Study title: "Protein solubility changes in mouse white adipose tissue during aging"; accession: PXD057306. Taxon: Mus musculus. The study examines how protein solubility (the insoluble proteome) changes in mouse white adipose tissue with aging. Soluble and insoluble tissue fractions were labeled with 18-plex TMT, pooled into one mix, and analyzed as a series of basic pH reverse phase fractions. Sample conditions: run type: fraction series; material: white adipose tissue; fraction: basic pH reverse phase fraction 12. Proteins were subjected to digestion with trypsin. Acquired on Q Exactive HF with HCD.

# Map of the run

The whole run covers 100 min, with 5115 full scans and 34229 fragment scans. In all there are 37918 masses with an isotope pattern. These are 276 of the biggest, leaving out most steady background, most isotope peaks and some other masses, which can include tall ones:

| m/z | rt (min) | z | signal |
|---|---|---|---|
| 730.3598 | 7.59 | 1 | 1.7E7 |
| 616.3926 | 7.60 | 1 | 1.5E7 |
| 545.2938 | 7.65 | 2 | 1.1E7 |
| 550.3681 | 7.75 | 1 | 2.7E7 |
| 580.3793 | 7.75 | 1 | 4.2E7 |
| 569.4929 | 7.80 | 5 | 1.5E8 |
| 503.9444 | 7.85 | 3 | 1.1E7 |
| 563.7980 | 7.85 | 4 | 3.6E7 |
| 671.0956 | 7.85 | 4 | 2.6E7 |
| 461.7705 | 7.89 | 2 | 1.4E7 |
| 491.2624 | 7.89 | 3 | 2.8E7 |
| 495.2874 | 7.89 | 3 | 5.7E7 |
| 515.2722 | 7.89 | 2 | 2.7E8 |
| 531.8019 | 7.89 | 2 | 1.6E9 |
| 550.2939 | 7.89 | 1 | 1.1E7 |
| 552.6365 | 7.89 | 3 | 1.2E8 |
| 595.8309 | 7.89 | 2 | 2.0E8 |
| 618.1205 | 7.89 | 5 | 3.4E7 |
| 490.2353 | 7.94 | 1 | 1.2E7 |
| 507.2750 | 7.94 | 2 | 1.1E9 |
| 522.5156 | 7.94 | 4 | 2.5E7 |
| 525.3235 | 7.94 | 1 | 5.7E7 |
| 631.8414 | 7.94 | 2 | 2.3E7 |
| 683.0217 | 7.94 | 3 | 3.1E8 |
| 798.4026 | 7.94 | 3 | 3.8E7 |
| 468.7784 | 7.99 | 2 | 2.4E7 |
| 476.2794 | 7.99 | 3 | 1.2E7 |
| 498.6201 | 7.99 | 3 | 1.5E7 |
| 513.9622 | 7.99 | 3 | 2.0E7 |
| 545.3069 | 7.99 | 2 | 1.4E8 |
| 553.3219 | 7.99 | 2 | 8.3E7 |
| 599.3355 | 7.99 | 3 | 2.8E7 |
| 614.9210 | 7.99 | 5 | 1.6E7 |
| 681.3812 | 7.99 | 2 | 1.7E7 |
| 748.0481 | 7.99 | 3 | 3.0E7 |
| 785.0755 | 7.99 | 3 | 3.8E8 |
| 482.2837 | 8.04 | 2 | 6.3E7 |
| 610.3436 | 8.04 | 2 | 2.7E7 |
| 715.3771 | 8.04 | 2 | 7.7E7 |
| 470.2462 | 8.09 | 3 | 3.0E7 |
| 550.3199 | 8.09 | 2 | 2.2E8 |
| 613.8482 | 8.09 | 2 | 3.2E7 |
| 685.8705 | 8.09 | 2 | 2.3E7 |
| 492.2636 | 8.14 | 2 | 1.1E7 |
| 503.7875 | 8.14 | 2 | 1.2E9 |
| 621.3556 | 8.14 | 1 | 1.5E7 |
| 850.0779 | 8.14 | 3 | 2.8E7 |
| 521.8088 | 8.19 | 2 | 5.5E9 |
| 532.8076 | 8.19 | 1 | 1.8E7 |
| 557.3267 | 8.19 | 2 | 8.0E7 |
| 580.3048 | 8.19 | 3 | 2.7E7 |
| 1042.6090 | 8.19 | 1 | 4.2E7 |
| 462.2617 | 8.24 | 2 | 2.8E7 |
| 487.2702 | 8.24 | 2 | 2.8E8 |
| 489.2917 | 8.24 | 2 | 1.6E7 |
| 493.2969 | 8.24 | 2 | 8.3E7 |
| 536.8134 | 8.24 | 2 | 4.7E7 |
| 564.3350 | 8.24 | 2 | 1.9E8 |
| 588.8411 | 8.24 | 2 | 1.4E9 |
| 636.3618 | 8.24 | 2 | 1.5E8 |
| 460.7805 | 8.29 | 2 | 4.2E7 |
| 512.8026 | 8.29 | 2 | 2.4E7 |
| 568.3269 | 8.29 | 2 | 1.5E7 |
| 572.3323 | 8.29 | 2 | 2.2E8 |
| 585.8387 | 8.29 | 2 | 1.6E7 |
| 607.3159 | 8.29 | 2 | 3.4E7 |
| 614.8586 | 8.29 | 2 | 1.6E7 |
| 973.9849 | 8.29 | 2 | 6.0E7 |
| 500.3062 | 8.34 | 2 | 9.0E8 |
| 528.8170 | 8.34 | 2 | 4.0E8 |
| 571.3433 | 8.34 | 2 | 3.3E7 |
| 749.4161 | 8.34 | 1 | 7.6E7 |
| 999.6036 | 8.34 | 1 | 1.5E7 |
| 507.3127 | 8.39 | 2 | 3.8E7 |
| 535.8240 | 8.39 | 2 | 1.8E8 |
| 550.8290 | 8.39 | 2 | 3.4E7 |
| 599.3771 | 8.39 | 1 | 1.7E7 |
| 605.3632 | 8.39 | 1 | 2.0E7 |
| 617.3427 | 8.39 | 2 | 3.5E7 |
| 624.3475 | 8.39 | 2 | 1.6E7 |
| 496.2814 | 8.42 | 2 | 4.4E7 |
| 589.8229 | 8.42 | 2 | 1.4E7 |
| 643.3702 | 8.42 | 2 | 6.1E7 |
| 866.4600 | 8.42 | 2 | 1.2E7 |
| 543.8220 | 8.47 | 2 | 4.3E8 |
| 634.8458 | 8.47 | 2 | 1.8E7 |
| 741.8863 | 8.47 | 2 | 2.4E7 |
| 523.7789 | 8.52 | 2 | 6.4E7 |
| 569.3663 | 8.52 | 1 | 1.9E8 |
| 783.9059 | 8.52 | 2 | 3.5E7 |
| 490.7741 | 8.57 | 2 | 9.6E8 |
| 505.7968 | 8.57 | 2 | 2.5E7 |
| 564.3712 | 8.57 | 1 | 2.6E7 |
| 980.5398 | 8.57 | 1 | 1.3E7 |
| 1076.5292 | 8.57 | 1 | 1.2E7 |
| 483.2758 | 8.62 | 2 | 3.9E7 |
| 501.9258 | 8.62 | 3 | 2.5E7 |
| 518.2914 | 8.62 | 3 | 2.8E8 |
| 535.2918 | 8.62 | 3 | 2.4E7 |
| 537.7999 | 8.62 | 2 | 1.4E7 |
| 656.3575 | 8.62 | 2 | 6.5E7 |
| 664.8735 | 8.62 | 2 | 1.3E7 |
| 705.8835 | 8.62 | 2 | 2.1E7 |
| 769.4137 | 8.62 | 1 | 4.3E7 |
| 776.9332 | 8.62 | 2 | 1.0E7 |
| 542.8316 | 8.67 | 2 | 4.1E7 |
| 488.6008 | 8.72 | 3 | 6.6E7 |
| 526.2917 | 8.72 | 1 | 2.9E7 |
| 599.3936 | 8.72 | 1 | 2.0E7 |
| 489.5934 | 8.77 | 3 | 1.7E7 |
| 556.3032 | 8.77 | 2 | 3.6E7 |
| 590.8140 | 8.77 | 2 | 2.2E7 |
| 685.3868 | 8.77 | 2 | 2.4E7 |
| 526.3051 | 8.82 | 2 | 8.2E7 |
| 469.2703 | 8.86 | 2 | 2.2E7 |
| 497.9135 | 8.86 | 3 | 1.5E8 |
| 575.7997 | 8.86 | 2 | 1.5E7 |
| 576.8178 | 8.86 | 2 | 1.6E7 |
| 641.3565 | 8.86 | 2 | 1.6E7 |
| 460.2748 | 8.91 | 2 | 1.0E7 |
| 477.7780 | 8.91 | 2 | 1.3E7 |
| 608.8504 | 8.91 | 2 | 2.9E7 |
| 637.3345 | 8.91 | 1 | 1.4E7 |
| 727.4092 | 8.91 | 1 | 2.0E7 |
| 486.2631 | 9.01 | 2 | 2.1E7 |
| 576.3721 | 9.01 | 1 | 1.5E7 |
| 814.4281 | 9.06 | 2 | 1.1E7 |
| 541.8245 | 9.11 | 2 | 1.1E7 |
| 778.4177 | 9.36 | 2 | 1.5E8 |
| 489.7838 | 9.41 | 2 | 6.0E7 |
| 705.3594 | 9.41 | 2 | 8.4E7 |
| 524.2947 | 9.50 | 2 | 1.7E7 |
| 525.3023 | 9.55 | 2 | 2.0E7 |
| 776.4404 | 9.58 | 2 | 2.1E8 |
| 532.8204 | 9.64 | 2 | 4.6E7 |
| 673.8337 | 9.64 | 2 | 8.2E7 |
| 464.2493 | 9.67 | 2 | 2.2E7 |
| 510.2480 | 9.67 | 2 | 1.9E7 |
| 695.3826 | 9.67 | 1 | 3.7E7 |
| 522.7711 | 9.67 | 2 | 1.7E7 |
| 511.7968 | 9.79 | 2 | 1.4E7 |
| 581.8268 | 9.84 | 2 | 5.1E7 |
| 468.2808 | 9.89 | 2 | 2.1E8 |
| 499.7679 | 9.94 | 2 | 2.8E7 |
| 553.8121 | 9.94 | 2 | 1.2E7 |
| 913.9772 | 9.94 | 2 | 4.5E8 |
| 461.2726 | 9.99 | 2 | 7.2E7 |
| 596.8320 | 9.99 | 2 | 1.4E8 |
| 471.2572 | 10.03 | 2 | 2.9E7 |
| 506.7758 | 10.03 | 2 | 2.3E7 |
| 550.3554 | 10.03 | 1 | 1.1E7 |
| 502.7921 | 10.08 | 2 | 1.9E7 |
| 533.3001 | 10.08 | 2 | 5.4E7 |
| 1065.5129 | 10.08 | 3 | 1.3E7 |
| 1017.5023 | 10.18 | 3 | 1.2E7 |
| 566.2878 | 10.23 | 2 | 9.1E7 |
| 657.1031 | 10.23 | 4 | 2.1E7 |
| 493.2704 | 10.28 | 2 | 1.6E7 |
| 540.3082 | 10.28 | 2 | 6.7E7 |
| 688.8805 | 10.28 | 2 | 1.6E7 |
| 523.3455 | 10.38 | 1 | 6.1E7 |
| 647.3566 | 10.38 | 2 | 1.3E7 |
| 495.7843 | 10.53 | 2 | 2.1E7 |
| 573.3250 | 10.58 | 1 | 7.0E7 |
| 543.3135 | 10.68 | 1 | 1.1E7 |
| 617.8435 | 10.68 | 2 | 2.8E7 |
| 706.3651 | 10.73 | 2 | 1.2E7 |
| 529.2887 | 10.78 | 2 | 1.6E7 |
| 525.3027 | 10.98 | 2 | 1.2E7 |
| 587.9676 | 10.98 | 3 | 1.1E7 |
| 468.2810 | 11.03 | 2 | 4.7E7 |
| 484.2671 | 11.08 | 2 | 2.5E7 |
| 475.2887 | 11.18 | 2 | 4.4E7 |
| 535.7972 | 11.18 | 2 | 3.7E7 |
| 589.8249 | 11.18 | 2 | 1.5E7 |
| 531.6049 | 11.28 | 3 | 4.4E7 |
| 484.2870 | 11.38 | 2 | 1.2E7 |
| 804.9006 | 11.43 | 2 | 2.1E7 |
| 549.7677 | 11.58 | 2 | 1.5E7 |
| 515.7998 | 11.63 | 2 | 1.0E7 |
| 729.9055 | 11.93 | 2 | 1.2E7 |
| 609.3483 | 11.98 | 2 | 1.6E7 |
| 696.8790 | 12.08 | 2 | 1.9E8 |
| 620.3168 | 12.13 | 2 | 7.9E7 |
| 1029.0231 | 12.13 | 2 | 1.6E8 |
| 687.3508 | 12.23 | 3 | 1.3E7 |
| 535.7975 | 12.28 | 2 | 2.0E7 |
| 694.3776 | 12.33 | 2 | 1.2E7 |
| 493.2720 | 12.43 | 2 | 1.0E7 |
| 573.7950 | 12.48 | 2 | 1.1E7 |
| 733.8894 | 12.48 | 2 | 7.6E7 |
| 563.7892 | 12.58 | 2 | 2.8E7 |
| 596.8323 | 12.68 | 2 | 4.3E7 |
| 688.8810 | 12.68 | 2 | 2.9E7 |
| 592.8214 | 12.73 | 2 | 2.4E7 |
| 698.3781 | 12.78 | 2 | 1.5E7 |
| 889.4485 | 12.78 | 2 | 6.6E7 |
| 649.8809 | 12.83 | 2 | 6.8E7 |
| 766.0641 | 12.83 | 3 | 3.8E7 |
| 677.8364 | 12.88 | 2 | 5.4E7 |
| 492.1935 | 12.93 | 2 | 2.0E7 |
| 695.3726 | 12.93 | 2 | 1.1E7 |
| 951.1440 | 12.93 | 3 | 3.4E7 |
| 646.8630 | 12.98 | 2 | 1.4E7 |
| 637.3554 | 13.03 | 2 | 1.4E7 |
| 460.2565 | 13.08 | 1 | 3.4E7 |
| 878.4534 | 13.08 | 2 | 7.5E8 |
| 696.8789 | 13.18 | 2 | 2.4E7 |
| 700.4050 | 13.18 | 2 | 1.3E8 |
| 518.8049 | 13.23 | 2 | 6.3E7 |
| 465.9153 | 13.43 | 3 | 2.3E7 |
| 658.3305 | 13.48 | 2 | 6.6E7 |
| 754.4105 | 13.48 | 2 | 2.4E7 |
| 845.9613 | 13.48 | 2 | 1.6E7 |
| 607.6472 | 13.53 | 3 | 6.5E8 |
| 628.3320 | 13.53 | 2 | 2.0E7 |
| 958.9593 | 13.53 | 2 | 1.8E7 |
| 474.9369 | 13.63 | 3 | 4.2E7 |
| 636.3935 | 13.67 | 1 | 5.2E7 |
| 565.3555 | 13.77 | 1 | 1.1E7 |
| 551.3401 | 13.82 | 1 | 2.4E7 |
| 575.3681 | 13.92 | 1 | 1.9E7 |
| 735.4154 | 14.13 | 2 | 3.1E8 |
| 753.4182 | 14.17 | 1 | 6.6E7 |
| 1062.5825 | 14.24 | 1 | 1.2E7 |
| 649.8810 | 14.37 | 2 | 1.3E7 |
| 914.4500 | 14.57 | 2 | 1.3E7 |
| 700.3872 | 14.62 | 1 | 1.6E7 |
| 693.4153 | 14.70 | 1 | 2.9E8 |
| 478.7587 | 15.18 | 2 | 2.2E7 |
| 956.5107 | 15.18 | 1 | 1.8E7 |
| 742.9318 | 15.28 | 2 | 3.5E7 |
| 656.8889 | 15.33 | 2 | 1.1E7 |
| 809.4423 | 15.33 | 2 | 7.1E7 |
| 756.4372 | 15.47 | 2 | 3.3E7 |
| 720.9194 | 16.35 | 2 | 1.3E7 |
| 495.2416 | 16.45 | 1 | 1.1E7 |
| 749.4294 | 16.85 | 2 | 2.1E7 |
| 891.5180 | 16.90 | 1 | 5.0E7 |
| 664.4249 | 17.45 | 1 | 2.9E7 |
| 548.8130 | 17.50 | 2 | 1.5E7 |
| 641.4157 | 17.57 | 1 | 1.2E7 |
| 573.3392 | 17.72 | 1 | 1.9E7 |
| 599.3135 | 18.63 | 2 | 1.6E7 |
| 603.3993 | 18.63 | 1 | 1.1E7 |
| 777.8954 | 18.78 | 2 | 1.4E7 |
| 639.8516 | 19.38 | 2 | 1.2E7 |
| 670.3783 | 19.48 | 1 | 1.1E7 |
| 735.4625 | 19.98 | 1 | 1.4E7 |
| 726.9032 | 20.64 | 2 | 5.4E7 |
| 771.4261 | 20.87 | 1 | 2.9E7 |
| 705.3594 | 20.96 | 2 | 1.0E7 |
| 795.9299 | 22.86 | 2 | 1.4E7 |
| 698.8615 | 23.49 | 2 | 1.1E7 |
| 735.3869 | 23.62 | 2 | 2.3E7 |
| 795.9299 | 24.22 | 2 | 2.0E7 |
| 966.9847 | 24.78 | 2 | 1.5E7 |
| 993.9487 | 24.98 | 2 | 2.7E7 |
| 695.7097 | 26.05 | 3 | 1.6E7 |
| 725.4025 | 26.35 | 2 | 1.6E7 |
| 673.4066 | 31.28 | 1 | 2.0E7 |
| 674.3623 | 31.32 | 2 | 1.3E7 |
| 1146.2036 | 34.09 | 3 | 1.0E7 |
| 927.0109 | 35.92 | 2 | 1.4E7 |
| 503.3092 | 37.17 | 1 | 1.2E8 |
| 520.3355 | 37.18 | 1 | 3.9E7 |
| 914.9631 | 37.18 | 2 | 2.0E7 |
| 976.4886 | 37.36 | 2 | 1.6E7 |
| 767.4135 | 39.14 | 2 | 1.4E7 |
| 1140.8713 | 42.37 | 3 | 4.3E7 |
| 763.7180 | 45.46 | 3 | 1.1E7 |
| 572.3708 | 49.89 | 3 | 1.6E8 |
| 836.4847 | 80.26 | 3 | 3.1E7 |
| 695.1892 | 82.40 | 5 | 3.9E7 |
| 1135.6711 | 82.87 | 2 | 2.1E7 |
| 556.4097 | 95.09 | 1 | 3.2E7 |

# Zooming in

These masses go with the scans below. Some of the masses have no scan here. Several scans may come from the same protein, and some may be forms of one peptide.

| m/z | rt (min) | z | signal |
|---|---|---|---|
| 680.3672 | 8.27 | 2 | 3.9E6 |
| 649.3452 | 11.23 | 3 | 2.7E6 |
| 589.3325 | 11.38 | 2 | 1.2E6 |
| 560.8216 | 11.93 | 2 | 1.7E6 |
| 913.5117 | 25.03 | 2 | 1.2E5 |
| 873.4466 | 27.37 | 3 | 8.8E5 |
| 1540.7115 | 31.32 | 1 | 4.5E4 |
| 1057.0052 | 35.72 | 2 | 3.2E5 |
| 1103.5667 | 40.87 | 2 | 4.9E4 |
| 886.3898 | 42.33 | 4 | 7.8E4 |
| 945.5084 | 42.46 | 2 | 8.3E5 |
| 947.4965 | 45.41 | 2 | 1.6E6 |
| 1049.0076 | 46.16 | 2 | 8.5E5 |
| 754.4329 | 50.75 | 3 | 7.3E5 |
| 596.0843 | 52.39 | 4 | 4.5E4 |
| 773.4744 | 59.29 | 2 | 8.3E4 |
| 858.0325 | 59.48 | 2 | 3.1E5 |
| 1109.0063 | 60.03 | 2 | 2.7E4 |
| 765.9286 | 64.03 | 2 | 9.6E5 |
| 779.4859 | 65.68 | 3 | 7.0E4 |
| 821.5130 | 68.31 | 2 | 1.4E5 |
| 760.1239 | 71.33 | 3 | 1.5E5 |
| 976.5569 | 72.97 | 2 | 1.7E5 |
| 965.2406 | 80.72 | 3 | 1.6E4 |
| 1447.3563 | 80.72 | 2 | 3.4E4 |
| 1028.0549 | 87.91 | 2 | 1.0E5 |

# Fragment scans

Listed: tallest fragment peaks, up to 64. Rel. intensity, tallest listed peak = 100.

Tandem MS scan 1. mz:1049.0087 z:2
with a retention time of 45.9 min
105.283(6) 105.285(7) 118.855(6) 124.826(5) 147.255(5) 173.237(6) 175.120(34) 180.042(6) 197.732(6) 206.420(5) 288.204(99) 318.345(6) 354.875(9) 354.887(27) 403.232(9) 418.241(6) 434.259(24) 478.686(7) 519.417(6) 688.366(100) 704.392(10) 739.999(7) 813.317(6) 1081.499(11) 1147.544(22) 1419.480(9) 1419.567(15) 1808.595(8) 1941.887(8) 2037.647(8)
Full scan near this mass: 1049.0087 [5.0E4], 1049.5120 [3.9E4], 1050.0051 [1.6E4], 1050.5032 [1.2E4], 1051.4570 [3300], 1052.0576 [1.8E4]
Peak assignments: 175.12 = y1, 288.20 = y2, 403.23 = y3, 688.37 = y6, 1147.54 = y10, 434.26 = b1, 704.39 = b4, 1081.50 = b7
Putative peptide: [+304.2071]-EAAQMDMVNDGVEDLR, probability 99%

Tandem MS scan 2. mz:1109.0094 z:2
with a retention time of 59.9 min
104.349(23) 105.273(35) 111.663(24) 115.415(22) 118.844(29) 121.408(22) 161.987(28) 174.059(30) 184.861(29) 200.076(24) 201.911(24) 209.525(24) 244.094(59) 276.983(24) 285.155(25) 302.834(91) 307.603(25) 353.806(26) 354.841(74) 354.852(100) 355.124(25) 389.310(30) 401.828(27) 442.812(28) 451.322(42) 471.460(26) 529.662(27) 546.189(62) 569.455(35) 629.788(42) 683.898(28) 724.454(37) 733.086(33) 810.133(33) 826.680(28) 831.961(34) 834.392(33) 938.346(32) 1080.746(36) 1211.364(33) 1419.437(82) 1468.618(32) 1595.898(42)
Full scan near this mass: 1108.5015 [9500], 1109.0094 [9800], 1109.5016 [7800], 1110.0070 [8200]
Peak assignments: 451.32 = y1, 724.45 = y4, 174.06 = b1, 546.19 = b4
Putative peptide: [+42.0106]-MENEFTYEDYETTAK[+304.2071], probability 90%

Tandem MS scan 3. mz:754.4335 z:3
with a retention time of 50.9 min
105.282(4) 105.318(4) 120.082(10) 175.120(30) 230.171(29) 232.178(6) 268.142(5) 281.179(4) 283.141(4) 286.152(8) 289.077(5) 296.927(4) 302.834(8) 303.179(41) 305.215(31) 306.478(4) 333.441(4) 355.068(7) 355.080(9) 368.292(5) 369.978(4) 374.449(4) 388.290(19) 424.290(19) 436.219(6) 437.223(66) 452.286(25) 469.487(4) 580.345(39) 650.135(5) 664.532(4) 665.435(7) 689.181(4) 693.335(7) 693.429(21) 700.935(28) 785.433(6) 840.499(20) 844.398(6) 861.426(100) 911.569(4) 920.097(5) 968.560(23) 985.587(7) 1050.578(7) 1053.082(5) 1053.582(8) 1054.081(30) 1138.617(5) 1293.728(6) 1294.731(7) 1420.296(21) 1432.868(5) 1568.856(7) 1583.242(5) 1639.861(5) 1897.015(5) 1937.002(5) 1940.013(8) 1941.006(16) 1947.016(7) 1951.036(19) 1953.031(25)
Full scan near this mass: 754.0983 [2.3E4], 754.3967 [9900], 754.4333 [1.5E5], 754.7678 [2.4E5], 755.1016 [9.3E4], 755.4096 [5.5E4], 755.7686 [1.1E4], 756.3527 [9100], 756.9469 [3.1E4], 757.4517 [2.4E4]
Peak assignments: 175.12 = y1, 303.18 = y2, 693.34 = y5, 861.43 = y7, 1293.73 = y8, 1568.86 = y10, 452.29 = b1, 580.35 = b2, 693.43 = b3, 840.50 = b4, 968.56 = b5, 700.94 = b6++, 286.15 = y2-NH3, 844.40 = y7-NH3, 424.29 = a1, 665.44 = a3, 283.14 = internal-PAN, 120.08 = immonium F, 305.22 = tag ion, 1294.73 = y8 iso1
Putative peptide: [+304.2071]-FQLFQK[+304.2071]PANFEQR, probability 99%

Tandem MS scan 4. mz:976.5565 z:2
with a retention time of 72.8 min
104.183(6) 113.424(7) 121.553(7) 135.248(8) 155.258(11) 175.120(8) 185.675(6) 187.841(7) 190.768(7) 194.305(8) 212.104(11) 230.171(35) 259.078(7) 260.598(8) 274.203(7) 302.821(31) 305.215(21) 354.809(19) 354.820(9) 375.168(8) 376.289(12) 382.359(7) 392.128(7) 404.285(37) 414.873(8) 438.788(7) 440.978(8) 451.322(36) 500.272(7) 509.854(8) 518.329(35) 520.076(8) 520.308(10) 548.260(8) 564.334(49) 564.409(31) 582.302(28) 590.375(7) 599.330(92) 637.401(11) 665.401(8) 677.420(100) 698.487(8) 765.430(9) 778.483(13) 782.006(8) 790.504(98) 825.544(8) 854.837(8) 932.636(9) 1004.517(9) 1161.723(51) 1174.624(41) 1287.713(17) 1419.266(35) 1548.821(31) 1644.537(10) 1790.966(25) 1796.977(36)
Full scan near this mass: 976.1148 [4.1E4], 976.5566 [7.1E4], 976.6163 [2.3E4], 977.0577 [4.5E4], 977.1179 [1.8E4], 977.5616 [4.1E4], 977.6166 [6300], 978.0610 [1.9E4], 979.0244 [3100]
Peak assignments: 175.12 = y1, 599.33 = y5, 1004.52 = y8, 1174.62 = y10, 1287.71 = y11, 1548.82 = y13, 404.29 = b1, 518.33 = b2, 665.40 = b3, 778.48 = b4, 582.30 = y5-NH3, 376.29 = a1, 637.40 = a3, 305.22 = tag ion
Putative peptide: [+304.2071]-VNFLGLYLEPQQAR, probability 99%

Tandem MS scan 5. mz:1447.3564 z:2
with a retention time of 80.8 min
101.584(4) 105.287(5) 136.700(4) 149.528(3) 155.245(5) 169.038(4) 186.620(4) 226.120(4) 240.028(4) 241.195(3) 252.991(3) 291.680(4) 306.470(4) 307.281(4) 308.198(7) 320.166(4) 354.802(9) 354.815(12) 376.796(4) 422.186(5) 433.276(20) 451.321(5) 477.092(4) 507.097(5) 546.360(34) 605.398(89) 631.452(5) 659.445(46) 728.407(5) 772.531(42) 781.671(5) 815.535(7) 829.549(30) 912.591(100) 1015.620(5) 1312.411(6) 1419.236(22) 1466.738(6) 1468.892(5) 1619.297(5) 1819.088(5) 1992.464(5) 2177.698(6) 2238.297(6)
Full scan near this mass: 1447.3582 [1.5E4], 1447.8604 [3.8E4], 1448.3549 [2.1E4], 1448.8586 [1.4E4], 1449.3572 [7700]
Peak assignments: 451.32 = y1, 605.40 = y3, 815.54 = y5, 912.59 = y6, 433.28 = b1, 546.36 = b2, 659.45 = b3, 772.53 = b4, 829.55 = b5, 631.45 = a3, 226.12 = internal-PGA, 308.20 = internal-LPP
Putative peptide: [+304.2071]-QILLGPNTGLSGGMPGALPPLPGK[+304.2071], probability 90%

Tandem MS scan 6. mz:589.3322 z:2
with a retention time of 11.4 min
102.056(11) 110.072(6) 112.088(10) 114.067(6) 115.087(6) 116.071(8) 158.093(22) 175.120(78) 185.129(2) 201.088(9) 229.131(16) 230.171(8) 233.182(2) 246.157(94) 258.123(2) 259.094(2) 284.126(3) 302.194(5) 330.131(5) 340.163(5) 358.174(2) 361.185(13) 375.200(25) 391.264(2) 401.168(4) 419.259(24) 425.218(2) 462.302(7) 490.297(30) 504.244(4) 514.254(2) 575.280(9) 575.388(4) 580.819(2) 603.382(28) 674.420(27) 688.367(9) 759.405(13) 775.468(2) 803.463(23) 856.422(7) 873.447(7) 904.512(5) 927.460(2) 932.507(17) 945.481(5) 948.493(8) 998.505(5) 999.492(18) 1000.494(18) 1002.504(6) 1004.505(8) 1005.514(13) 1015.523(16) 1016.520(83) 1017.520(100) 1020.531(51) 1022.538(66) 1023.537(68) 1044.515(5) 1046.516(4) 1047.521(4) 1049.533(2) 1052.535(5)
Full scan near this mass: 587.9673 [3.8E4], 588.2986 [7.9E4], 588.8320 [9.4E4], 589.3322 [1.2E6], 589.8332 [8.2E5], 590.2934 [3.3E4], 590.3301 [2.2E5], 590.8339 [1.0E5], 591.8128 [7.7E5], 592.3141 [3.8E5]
Peak assignments: 175.12 = y1, 246.16 = y2, 375.20 = y3, 504.24 = y4, 575.28 = y5, 688.37 = y6, 759.41 = y7, 419.26 = b1, 490.30 = b2, 603.38 = b3, 674.42 = b4, 803.46 = b5, 932.51 = b6, 158.09 = y1-NH3, 229.13 = y2-NH3, 358.17 = y3-NH3, 391.26 = a1, 462.30 = a2, 575.39 = a3, 775.47 = a5, 904.51 = a6, 580.82 = prec-NH3++, 185.13 = internal-AL, 201.09 = internal-AE, 259.09 = internal-EE, 330.13 = internal-AEE, 401.17 = internal-AEEA, 102.06 = immonium E, 112.09 = immonium R-NH3
Putative peptide: [+304.2071]-NALAEEAR, probability 99%

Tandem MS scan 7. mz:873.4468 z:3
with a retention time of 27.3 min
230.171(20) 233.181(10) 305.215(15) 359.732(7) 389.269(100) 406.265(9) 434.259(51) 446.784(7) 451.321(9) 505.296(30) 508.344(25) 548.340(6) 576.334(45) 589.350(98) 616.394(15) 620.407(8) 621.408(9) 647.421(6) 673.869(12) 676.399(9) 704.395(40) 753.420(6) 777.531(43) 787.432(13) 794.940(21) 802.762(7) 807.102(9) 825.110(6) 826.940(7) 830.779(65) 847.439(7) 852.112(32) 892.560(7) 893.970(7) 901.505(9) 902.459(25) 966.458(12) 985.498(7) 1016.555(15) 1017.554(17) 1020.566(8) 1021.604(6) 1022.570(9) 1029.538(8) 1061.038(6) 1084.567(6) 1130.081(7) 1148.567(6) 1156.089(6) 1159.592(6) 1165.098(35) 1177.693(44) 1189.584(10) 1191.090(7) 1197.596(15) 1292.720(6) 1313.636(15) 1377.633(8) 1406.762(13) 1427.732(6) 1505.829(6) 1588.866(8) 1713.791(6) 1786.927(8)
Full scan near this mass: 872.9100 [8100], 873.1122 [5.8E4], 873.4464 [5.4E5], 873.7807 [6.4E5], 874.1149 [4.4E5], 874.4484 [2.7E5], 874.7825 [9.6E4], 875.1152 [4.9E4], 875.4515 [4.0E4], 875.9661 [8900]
Peak assignments: 451.32 = y1, 508.34 = y2, 777.53 = y4, 389.27 = y4++, 892.56 = y5, 446.78 = y5++, 1021.60 = y6, 1177.69 = y8, 589.35 = y8++, 1292.72 = y9, 1406.76 = y10, 1505.83 = y11, 753.42 = y11++, 826.94 = y12++, 434.26 = b1, 505.30 = b2, 576.33 = b3, 704.40 = b4, 966.46 = b6, 647.42 = y3-NH3, 1588.87 = y12-CH4SO, 794.94 = y12-CH4SO++, 787.43 = b5-CH4SO, 902.46 = b6-CH4SO, 1148.57 = b8-CH4SO, 1377.63 = b10-CH4SO, 406.27 = a1, 548.34 = a3, 676.40 = a4, 852.11 = prec-CH4SO+++, 305.22 = tag ion
Putative peptide: [+304.2071]-EAAQM[+15.9949]DM[+15.9949]VNDGVEDLRGK[+304.2071], probability 99%

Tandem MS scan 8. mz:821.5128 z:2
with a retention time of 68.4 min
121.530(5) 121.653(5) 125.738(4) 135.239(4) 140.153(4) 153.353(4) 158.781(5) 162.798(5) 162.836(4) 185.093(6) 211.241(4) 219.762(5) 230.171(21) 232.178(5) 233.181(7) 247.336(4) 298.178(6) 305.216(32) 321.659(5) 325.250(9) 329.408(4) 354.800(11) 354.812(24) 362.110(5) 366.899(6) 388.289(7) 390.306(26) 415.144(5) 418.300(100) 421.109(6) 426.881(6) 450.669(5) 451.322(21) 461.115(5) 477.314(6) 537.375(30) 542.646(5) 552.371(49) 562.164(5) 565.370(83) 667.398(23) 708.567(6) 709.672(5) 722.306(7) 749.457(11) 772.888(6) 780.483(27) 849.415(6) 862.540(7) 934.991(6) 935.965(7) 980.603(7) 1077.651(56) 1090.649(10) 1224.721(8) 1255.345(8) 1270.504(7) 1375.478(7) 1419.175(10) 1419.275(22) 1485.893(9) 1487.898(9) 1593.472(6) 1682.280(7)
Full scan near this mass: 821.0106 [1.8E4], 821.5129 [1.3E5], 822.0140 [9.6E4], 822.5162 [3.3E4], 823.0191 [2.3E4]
Peak assignments: 451.32 = y1, 552.37 = y2, 667.40 = y3, 780.48 = y4, 980.60 = y6, 1077.65 = y7, 1224.72 = y8, 418.30 = b1, 565.37 = b2, 749.46 = b4, 862.54 = b5, 1090.65 = b7, 390.31 = a1, 537.38 = a2, 185.09 = internal-PS, 298.18 = internal-PSL, 305.22 = tag ion
Putative peptide: [+304.2071]-LFPSLLDTK[+304.2071], probability 99%

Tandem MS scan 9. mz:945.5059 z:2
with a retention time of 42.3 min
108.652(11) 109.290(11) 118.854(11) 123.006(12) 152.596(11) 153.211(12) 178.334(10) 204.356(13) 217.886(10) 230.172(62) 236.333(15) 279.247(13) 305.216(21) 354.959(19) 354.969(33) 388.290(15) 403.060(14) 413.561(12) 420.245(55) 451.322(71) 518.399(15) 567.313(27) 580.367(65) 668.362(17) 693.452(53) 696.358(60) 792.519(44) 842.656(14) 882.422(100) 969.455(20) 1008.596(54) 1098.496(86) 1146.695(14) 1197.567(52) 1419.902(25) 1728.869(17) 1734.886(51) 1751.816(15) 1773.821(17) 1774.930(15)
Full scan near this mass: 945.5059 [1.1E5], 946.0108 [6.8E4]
Peak assignments: 451.32 = y1, 580.37 = y2, 693.45 = y3, 792.52 = y4, 1008.60 = y6, 420.25 = b1, 567.31 = b2, 696.36 = b3, 882.42 = b5, 969.46 = b6, 1098.50 = b7, 1197.57 = b8, 668.36 = a3, 305.22 = tag ion
Putative peptide: [+304.2071]-DFEADSEVIEK[+304.2071], probability 99%

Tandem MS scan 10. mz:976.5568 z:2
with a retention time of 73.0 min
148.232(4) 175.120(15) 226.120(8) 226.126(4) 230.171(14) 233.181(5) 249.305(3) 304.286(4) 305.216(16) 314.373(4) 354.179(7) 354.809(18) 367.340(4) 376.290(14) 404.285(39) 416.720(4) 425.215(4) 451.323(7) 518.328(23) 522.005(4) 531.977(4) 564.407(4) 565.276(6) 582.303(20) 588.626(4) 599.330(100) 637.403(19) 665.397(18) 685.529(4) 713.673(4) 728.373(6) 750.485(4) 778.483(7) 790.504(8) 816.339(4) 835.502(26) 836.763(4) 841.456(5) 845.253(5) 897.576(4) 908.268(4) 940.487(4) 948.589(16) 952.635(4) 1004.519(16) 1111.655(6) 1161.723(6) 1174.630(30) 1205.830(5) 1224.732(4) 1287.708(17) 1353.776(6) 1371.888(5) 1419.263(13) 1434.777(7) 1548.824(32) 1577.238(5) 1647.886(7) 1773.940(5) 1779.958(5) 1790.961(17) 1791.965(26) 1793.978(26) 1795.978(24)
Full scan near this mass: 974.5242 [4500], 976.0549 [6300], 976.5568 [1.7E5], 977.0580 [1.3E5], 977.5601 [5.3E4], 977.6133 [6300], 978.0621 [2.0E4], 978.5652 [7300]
The same precursor as scan 4 and at about the same time. The peaks in common include that scan's b3, b4, y1, y5, y8, y10, y11 and y13.
Peak assignments: 175.12 = y1, 599.33 = y5, 728.37 = y6, 841.46 = y7, 1004.52 = y8, 1174.63 = y10, 1287.71 = y11, 1434.78 = y12, 1548.82 = y13, 404.29 = b1, 518.33 = b2, 665.40 = b3, 778.48 = b4, 835.50 = b5, 948.59 = b6, 1111.66 = b7, 1224.73 = b8, 1353.78 = b9, 582.30 = y5-NH3, 376.29 = a1, 637.40 = a3, 750.49 = a4, 226.12 = internal-PQ, 354.18 = internal-PQQ, 425.22 = internal-PQQA, 305.22 = tag ion
Putative peptide: [+304.2071]-VNFLGLYLEPQQAR, probability 99%

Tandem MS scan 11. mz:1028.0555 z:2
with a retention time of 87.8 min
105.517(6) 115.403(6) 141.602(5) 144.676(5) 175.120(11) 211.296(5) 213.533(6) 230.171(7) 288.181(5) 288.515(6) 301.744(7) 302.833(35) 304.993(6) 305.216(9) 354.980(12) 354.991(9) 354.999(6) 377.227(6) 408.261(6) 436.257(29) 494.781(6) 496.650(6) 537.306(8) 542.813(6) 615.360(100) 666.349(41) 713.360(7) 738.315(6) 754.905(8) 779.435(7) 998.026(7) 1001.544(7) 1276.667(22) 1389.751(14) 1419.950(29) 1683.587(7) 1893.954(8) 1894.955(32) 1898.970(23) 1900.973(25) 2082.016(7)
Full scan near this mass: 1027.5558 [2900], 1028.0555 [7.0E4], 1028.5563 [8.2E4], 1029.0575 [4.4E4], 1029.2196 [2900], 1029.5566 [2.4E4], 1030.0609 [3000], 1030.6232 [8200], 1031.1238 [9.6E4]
Peak assignments: 175.12 = y1, 615.36 = y5, 1001.54 = y9, 1276.67 = y11, 1389.75 = y12, 436.26 = b1, 537.31 = b2, 666.35 = b3, 779.44 = b4, 713.36 = y6-NH3, 408.26 = a1, 305.22 = tag ion
Putative peptide: [+304.2071]-MTELFQSLADLNNVR, probability 99%

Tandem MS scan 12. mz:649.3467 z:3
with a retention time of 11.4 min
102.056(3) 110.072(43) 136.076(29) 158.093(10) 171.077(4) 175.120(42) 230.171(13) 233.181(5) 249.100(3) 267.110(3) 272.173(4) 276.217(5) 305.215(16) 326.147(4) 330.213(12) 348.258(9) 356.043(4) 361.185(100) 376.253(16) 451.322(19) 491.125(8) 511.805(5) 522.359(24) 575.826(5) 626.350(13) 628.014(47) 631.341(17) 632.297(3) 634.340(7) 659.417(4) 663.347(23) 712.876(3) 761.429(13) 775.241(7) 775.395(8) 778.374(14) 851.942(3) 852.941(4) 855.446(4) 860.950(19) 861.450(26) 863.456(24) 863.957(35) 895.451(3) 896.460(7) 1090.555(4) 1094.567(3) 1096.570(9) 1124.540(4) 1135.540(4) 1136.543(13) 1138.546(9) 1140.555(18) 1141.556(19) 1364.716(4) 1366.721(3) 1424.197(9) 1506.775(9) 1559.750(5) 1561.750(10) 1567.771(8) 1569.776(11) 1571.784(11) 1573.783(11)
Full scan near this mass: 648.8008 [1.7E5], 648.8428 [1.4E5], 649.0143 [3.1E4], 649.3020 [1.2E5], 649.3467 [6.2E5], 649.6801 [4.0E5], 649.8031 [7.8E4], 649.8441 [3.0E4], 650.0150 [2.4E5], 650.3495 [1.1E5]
Peak assignments: 175.12 = y1, 361.19 = y3, 575.83 = y7++, 626.35 = y8++, 1366.72 = y9, 376.25 = b1, 158.09 = y1-NH3, 1506.78 = y11-CH4SO, 631.34 = b4-CH4SO, 778.37 = b5-H2O, 348.26 = a1, 628.01 = prec-CH4SO+++, 102.06 = immonium E, 305.22 = tag ion
Putative peptide: [+304.2071]-AM[+15.9949]GDTEIK[+304.2071]DGER, probability 99%

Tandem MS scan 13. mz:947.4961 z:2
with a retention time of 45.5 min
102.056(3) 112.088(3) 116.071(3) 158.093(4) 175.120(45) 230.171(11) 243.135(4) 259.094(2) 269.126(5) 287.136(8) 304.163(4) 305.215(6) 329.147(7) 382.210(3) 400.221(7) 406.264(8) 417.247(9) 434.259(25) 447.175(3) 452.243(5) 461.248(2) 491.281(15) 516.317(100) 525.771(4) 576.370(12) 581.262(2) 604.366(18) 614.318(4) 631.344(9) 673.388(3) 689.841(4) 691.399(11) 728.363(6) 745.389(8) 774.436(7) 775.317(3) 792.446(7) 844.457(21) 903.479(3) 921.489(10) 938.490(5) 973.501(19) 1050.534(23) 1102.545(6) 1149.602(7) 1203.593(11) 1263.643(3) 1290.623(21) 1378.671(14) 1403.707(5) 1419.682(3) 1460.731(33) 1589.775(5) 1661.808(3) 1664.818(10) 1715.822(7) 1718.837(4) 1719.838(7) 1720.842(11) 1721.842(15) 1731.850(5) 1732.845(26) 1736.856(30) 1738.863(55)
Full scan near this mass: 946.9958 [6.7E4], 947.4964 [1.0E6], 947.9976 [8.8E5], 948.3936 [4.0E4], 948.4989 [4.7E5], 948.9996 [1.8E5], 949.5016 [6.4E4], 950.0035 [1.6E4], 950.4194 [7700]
Peak assignments: 175.12 = y1, 304.16 = y2, 417.25 = y3, 516.32 = y4, 631.34 = y5, 745.39 = y6, 844.46 = y7, 973.50 = y8, 1102.55 = y9, 1203.59 = y10, 1290.62 = y11, 1403.71 = y12, 1460.73 = y13, 434.26 = b1, 491.28 = b2, 604.37 = b3, 691.40 = b4, 792.45 = b5, 921.49 = b6, 1050.53 = b7, 1149.60 = b8, 1263.64 = b9, 1378.67 = b10, 158.09 = y1-NH3, 287.14 = y2-NH3, 400.22 = y3-NH3, 614.32 = y5-NH3, 728.36 = y6-NH3, 673.39 = b4-H2O, 774.44 = b5-H2O, 903.48 = b6-H2O, 406.26 = a1, 576.37 = a3, 938.49 = prec-H2O++, 243.14 = internal-LE, 259.09 = internal-EE, 329.15 = internal-VND, 447.18 = internal-STEE, 102.06 = immonium E, 112.09 = immonium R-NH3, 305.22 = tag ion
Putative peptide: [+304.2071]-EGLSTEEVNDVLER, probability 99%

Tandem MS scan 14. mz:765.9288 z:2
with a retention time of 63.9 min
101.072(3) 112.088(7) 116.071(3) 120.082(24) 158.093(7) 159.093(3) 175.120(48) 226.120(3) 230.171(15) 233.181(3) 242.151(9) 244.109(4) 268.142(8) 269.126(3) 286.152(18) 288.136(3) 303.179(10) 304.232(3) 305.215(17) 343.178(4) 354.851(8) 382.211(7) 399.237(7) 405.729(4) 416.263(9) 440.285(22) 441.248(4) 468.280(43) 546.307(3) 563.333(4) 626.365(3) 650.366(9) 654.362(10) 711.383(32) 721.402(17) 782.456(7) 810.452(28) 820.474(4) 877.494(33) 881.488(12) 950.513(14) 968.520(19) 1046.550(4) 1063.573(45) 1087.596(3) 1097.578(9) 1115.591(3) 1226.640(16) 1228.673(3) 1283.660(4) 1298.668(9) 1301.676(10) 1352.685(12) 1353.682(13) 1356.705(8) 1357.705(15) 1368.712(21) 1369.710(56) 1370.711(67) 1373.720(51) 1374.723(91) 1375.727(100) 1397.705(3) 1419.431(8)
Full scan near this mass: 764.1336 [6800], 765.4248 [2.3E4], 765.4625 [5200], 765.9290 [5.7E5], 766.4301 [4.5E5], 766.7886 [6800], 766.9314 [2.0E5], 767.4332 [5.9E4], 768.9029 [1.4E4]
Peak assignments: 175.12 = y1, 303.18 = y2, 416.26 = y3, 563.33 = y4, 650.37 = y5, 721.40 = y6, 820.47 = y7, 877.49 = y8, 1063.57 = y9, 468.28 = b1, 654.36 = b2, 711.38 = b3, 810.45 = b4, 881.49 = b5, 968.52 = b6, 1115.59 = b7, 1228.67 = b8, 158.09 = y1-NH3, 286.15 = y2-NH3, 399.24 = y3-NH3, 546.31 = y4-NH3, 1046.55 = y9-NH3, 950.51 = b6-H2O, 1097.58 = b7-H2O, 440.29 = a1, 626.37 = a2, 782.46 = a4, 1087.60 = a7, 242.15 = internal-LQ, 244.11 = internal-WG, 343.18 = internal-WGV, 101.07 = immonium Q, 112.09 = immonium R-NH3, 120.08 = immonium F, 159.09 = immonium W, 305.22 = tag ion
Putative peptide: [+304.2071]-YWGVASFLQR, probability 99%

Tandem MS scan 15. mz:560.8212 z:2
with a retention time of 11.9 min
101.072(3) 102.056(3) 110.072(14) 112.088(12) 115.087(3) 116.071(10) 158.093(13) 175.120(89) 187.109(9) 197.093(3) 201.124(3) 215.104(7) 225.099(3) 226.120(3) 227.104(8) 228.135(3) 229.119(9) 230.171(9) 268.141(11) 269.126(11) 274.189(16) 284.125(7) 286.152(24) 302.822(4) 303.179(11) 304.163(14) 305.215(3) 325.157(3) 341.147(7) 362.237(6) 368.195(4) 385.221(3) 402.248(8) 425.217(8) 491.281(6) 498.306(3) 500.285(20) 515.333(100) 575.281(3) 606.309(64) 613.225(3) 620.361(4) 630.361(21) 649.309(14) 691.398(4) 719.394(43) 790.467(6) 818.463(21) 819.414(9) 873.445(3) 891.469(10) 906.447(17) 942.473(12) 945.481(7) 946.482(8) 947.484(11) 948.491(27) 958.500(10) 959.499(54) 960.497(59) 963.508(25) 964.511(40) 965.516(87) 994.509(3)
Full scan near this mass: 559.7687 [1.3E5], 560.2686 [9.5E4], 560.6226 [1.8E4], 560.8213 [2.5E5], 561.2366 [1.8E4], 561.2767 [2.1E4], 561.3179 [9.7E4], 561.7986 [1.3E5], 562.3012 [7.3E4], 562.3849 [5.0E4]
Peak assignments: 175.12 = y1, 303.18 = y2, 402.25 = y3, 515.33 = y4, 630.36 = y5, 362.24 = b1, 491.28 = b2, 606.31 = b3, 719.39 = b4, 818.46 = b5, 158.09 = y1-NH3, 286.15 = y2-NH3, 385.22 = y3-NH3, 498.31 = y4-NH3, 691.40 = a4, 790.47 = a5, 101.07 = immonium Q, 102.06 = immonium E, 112.09 = immonium R-NH3, 305.22 = tag ion
Putative peptide: [+304.2071]-GEDLVQR, probability 99%

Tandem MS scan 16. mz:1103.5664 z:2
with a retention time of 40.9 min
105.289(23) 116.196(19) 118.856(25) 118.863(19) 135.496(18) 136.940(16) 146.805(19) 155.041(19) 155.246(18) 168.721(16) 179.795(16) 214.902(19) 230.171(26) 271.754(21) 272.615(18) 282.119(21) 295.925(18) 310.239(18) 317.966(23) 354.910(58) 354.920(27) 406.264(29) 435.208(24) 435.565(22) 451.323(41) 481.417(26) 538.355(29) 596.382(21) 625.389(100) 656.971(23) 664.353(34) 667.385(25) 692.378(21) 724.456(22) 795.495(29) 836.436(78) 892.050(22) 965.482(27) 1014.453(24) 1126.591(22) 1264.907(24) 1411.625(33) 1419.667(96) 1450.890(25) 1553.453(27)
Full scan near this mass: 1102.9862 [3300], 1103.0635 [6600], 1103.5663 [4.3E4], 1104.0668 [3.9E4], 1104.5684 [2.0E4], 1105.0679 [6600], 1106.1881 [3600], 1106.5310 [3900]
Peak assignments: 451.32 = y1, 538.36 = y2, 625.39 = y3, 724.46 = y4, 795.50 = y5, 406.26 = b1, 664.35 = b3, 836.44 = b5, 965.48 = b6, 1411.63 = b10
Putative peptide: [+304.2071]-TEEATEGMEEAVSSK[+304.2071], probability 99%

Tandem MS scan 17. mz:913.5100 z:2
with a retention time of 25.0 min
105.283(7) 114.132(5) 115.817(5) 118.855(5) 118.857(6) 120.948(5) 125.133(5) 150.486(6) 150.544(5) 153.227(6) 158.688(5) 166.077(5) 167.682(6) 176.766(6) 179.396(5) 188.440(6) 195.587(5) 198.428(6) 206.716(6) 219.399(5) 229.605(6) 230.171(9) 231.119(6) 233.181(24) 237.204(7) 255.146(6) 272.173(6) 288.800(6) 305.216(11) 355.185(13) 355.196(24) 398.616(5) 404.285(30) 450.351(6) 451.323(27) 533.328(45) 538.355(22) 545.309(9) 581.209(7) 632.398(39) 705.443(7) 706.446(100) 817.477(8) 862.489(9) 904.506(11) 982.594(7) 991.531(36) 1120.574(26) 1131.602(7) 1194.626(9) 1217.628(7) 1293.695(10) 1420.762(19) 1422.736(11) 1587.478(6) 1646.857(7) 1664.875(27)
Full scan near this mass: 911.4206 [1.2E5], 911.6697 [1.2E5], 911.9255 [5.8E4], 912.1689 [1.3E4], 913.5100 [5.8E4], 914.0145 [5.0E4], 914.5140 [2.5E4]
Peak assignments: 451.32 = y1, 538.36 = y2, 706.45 = y4, 1194.63 = y8, 1293.70 = y9, 1422.74 = y10, 404.29 = b1, 533.33 = b2, 632.40 = b3, 862.49 = b5, 991.53 = b6, 1120.57 = b7, 1217.63 = b8, 817.48 = y5-H2O, 904.51 = prec-H2O++, 305.22 = tag ion
Putative peptide: [+304.2071]-VEVTEEEPASK[+304.2071], probability 99%

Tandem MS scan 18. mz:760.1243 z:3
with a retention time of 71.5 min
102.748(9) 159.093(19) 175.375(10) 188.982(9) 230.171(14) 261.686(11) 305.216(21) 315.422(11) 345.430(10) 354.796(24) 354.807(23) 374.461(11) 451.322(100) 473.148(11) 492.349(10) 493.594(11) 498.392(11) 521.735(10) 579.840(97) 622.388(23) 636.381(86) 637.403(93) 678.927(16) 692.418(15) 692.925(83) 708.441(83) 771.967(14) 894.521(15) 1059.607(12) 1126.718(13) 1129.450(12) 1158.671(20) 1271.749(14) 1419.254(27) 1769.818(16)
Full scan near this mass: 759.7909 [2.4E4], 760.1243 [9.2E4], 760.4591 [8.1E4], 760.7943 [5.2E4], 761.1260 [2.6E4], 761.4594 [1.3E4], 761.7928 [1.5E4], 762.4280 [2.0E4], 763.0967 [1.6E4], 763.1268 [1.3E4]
Peak assignments: 451.32 = y1, 637.40 = y2, 708.44 = y3, 894.52 = y4, 1158.67 = b4, 579.84 = b4++, 1271.75 = b5, 636.38 = b5++, 692.93 = b6++, 159.09 = immonium W, 305.22 = tag ion
Putative peptide: [+304.2071]-K[+304.2071]YEELLWAWK[+304.2071], probability 95%

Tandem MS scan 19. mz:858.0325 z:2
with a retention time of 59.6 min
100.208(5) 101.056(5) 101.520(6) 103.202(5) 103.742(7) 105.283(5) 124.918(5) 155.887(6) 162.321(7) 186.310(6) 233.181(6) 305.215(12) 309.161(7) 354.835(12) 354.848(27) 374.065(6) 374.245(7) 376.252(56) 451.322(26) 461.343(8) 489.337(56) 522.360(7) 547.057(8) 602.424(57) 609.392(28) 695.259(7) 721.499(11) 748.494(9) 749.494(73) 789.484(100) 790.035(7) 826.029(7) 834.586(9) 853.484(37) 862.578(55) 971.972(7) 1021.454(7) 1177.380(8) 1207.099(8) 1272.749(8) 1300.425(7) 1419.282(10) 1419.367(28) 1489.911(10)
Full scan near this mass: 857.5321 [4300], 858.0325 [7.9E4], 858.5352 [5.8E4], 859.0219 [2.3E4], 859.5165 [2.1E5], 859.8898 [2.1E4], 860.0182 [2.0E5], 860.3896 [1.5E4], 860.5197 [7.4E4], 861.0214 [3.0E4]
Peak assignments: 451.32 = y1, 522.36 = y2, 609.39 = y3, 853.48 = y5, 376.25 = b1, 489.34 = b2, 602.42 = b3, 749.49 = b4, 862.58 = b5, 789.48 = y5-CH4SO, 461.34 = a2, 721.50 = a4, 834.59 = a5, 826.03 = prec-CH4SO++, 374.25 = internal-ILF, 305.22 = tag ion
Putative peptide: [+304.2071]-AILFLPM[+15.9949]SAK[+304.2071], probability 99%

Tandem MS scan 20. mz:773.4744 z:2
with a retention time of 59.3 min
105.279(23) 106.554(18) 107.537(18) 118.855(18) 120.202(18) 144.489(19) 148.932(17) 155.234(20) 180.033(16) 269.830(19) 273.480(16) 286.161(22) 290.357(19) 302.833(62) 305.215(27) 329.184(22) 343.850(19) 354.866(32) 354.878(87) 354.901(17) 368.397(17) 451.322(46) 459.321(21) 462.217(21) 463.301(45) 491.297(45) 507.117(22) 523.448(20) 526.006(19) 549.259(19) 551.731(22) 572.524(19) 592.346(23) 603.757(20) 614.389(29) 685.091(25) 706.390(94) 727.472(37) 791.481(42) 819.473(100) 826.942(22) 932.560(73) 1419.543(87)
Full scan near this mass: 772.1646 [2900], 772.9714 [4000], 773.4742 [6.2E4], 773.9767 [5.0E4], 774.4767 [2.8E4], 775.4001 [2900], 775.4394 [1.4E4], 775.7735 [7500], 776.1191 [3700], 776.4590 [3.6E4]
Peak assignments: 451.32 = y1, 614.39 = y2, 727.47 = y3, 491.30 = b1, 592.35 = b2, 706.39 = b3, 819.47 = b4, 932.56 = b5, 463.30 = a1, 791.48 = a4, 329.18 = internal-TNL, 305.22 = tag ion
Putative peptide: [+304.2071]-WTNLLYK[+304.2071], probability 98%

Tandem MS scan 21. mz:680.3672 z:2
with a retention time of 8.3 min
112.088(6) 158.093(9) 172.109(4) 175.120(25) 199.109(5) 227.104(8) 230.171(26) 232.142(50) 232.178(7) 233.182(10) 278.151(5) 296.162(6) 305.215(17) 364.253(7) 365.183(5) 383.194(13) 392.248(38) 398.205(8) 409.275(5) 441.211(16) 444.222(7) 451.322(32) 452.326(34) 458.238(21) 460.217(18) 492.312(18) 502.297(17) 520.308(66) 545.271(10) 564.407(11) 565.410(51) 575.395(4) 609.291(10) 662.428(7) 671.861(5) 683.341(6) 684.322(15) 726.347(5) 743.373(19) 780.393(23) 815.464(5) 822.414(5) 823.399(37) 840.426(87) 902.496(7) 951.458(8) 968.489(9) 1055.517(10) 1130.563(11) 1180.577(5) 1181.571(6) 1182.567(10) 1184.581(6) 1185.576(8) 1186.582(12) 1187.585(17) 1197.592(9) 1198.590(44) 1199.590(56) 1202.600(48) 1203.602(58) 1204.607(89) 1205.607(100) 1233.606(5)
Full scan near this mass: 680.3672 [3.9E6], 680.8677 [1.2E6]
Peak assignments: 175.12 = y1, 232.14 = y2, 458.24 = y4, 545.27 = y5, 743.37 = y7, 840.43 = y8, 968.49 = y9, 392.25 = b1, 520.31 = b2, 815.46 = b5, 902.50 = b6, 158.09 = y1-NH3, 441.21 = y4-NH3, 726.35 = y7-NH3, 822.41 = y8-H2O, 823.40 = y8-NH3, 951.46 = y9-NH3, 502.30 = b2-H2O, 364.25 = a1, 492.31 = a2, 278.15 = internal-PPT-H2O, 296.16 = internal-PPT, 383.19 = internal-PPTS, 609.29 = internal-PPTSPE, 112.09 = immonium R-NH3, 305.22 = tag ion
Putative peptide: [+304.2071]-SQPPTSPEGR, probability 99%

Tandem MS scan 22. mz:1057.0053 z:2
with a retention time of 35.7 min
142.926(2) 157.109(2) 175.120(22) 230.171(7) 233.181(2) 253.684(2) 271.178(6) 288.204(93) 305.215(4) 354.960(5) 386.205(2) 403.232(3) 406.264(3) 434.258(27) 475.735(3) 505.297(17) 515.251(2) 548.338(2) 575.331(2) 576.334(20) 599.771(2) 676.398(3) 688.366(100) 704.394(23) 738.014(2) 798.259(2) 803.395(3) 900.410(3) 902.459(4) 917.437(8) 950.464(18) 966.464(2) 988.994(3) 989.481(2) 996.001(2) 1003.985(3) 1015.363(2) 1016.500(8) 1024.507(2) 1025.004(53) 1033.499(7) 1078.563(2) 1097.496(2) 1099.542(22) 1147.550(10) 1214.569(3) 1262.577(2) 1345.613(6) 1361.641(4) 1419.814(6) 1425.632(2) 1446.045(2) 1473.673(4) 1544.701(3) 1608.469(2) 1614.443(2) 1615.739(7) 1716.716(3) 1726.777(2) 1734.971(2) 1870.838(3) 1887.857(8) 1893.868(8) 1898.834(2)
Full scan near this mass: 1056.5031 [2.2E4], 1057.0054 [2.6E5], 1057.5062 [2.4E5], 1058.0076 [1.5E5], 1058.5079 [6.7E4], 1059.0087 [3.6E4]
Relative to scan 1, this peptide measures about 15.99 Da heavier. Recurring here: that scan's b1, b4, y1, y2, y3, y6 and y10. Shifted by that mass: scan 1's b7 to 1097.50.
Peak assignments: 175.12 = y1, 288.20 = y2, 403.23 = y3, 688.37 = y6, 803.40 = y7, 917.44 = y8, 1016.50 = y9, 1147.55 = y10, 1262.58 = y11, 434.26 = b1, 505.30 = b2, 576.33 = b3, 704.39 = b4, 966.46 = b6, 1097.50 = b7, 1425.63 = b10, 157.11 = y1-H2O, 271.18 = y2-NH3, 386.21 = y3-NH3, 515.25 = y4-NH3, 900.41 = y8-NH3, 1345.61 = y12-CH4SO, 1473.67 = y13-CH4SO, 1544.70 = y14-CH4SO, 1615.74 = y15-CH4SO, 902.46 = b6-CH4SO, 1033.50 = b7-CH4SO, 1361.64 = b10-CH4SO, 406.26 = a1, 548.34 = a3, 676.40 = a4, 1025.00 = prec-CH4SO++, 305.22 = tag ion
Putative peptide: [+304.2071]-EAAQM[+15.9949]DMVNDGVEDLR, probability 98%

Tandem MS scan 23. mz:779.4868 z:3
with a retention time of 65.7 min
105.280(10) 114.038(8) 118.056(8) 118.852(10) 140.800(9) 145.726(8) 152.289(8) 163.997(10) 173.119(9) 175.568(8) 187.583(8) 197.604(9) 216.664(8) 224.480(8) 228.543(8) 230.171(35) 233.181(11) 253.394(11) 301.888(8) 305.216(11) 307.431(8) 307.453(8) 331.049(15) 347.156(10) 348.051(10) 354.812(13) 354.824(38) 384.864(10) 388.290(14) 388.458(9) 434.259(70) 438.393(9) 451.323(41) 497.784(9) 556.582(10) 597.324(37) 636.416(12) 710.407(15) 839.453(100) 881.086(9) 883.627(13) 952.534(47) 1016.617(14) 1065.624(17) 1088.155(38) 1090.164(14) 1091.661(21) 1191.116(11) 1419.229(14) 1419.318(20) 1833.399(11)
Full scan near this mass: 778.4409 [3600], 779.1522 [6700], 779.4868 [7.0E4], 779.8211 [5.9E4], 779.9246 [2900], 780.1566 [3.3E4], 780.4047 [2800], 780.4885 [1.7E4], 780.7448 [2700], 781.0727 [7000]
Peak assignments: 451.32 = y1, 883.63 = y2, 636.42 = y6++, 434.26 = b1, 597.32 = b2, 710.41 = b3, 839.45 = b4, 952.53 = b5, 1065.62 = b6, 305.22 = tag ion
Putative peptide: [+304.2071]-EYIEIITSSIK[+304.2071]K[+304.2071], probability 99%

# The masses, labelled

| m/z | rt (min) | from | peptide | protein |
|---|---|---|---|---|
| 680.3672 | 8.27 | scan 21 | [+304.2071]-SQPPTSPEGR | Utrn |
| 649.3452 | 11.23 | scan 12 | [+304.2071]-AM[+15.9949]GDTEIK[+304.2071]DGER | Copb2 |
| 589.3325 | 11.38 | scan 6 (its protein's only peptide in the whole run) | [+304.2071]-NALAEEAR | Uaca (rests on one peptide) |
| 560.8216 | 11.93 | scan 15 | [+304.2071]-GEDLVQR | Utrn |
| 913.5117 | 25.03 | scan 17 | [+304.2071]-VEVTEEEPASK[+304.2071] | Surf6 |
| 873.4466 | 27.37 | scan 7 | [+304.2071]-EAAQM[+15.9949]DM[+15.9949]VNDGVEDLRGK[+304.2071] | Gstp1 |
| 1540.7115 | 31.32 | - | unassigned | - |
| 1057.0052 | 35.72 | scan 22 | [+304.2071]-EAAQM[+15.9949]DMVNDGVEDLR | Gstp1 |
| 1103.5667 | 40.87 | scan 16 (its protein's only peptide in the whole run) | [+304.2071]-TEEATEGMEEAVSSK[+304.2071] | Ddx21 (rests on one peptide) |
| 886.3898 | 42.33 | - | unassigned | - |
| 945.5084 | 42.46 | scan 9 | [+304.2071]-DFEADSEVIEK[+304.2071] | Utrn |
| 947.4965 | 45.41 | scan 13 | [+304.2071]-EGLSTEEVNDVLER | Utrn |
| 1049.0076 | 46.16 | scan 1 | [+304.2071]-EAAQMDMVNDGVEDLR | Gstp1 |
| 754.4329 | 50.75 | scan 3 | [+304.2071]-FQLFQK[+304.2071]PANFEQR | Utrn |
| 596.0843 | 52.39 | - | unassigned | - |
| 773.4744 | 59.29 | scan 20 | [+304.2071]-WTNLLYK[+304.2071] | Surf6 |
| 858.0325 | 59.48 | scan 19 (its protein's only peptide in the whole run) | [+304.2071]-AILFLPM[+15.9949]SAK[+304.2071] | Fgf2 (rests on one peptide) |
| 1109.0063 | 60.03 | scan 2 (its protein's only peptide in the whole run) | [+42.0106]-MENEFTYEDYETTAK[+304.2071] | Pnp (rests on one peptide) |
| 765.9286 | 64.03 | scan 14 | [+304.2071]-YWGVASFLQR | Rbp4 |
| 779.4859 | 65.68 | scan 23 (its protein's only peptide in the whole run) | [+304.2071]-EYIEIITSSIK[+304.2071]K[+304.2071] | Brk1 (rests on one peptide) |
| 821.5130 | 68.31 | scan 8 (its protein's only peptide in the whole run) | [+304.2071]-LFPSLLDTK[+304.2071] | Glyat (rests on one peptide) |
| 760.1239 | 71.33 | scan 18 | [+304.2071]-K[+304.2071]YEELLWAWK[+304.2071] | Ace |
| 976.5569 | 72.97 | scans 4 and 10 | [+304.2071]-VNFLGLYLEPQQAR | Ace |
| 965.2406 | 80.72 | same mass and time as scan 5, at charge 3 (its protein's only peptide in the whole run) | [+304.2071]-QILLGPNTGLSGGMPGALPPLPGK[+304.2071] | Tomm22 (rests on one peptide) |
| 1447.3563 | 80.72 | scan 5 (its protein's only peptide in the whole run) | [+304.2071]-QILLGPNTGLSGGMPGALPPLPGK[+304.2071] | Tomm22 (rests on one peptide) |
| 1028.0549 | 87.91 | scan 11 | [+304.2071]-MTELFQSLADLNNVR | Utrn |

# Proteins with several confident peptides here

- Scans 1, 7 and 22: 2 peptides of Glutathione S-transferase P 1 (Gstp1, P19157). These scans cover residues 86-103 of its 210 residues.
- Scans 3, 9, 11, 13, 15 and 21: 6 peptides of Utrophin (Utrn, E9Q6R7). These scans cover residues 762-775, 1020-1030, 1400-1409, 1431-1443, 2039-2045 and 2843-2857 of its 3430 residues.
- Scans 4, 10 and 18: 2 peptides of Angiotensin-converting enzyme (Ace, P09470). These scans cover residues 784-793 and 1248-1261 of its 1312 residues.
- Scans 17 and 20: 2 peptides of Surfeit locus protein 6 (Surf6, P70279). These scans cover residues 197-207 and 264-270 of its 355 residues.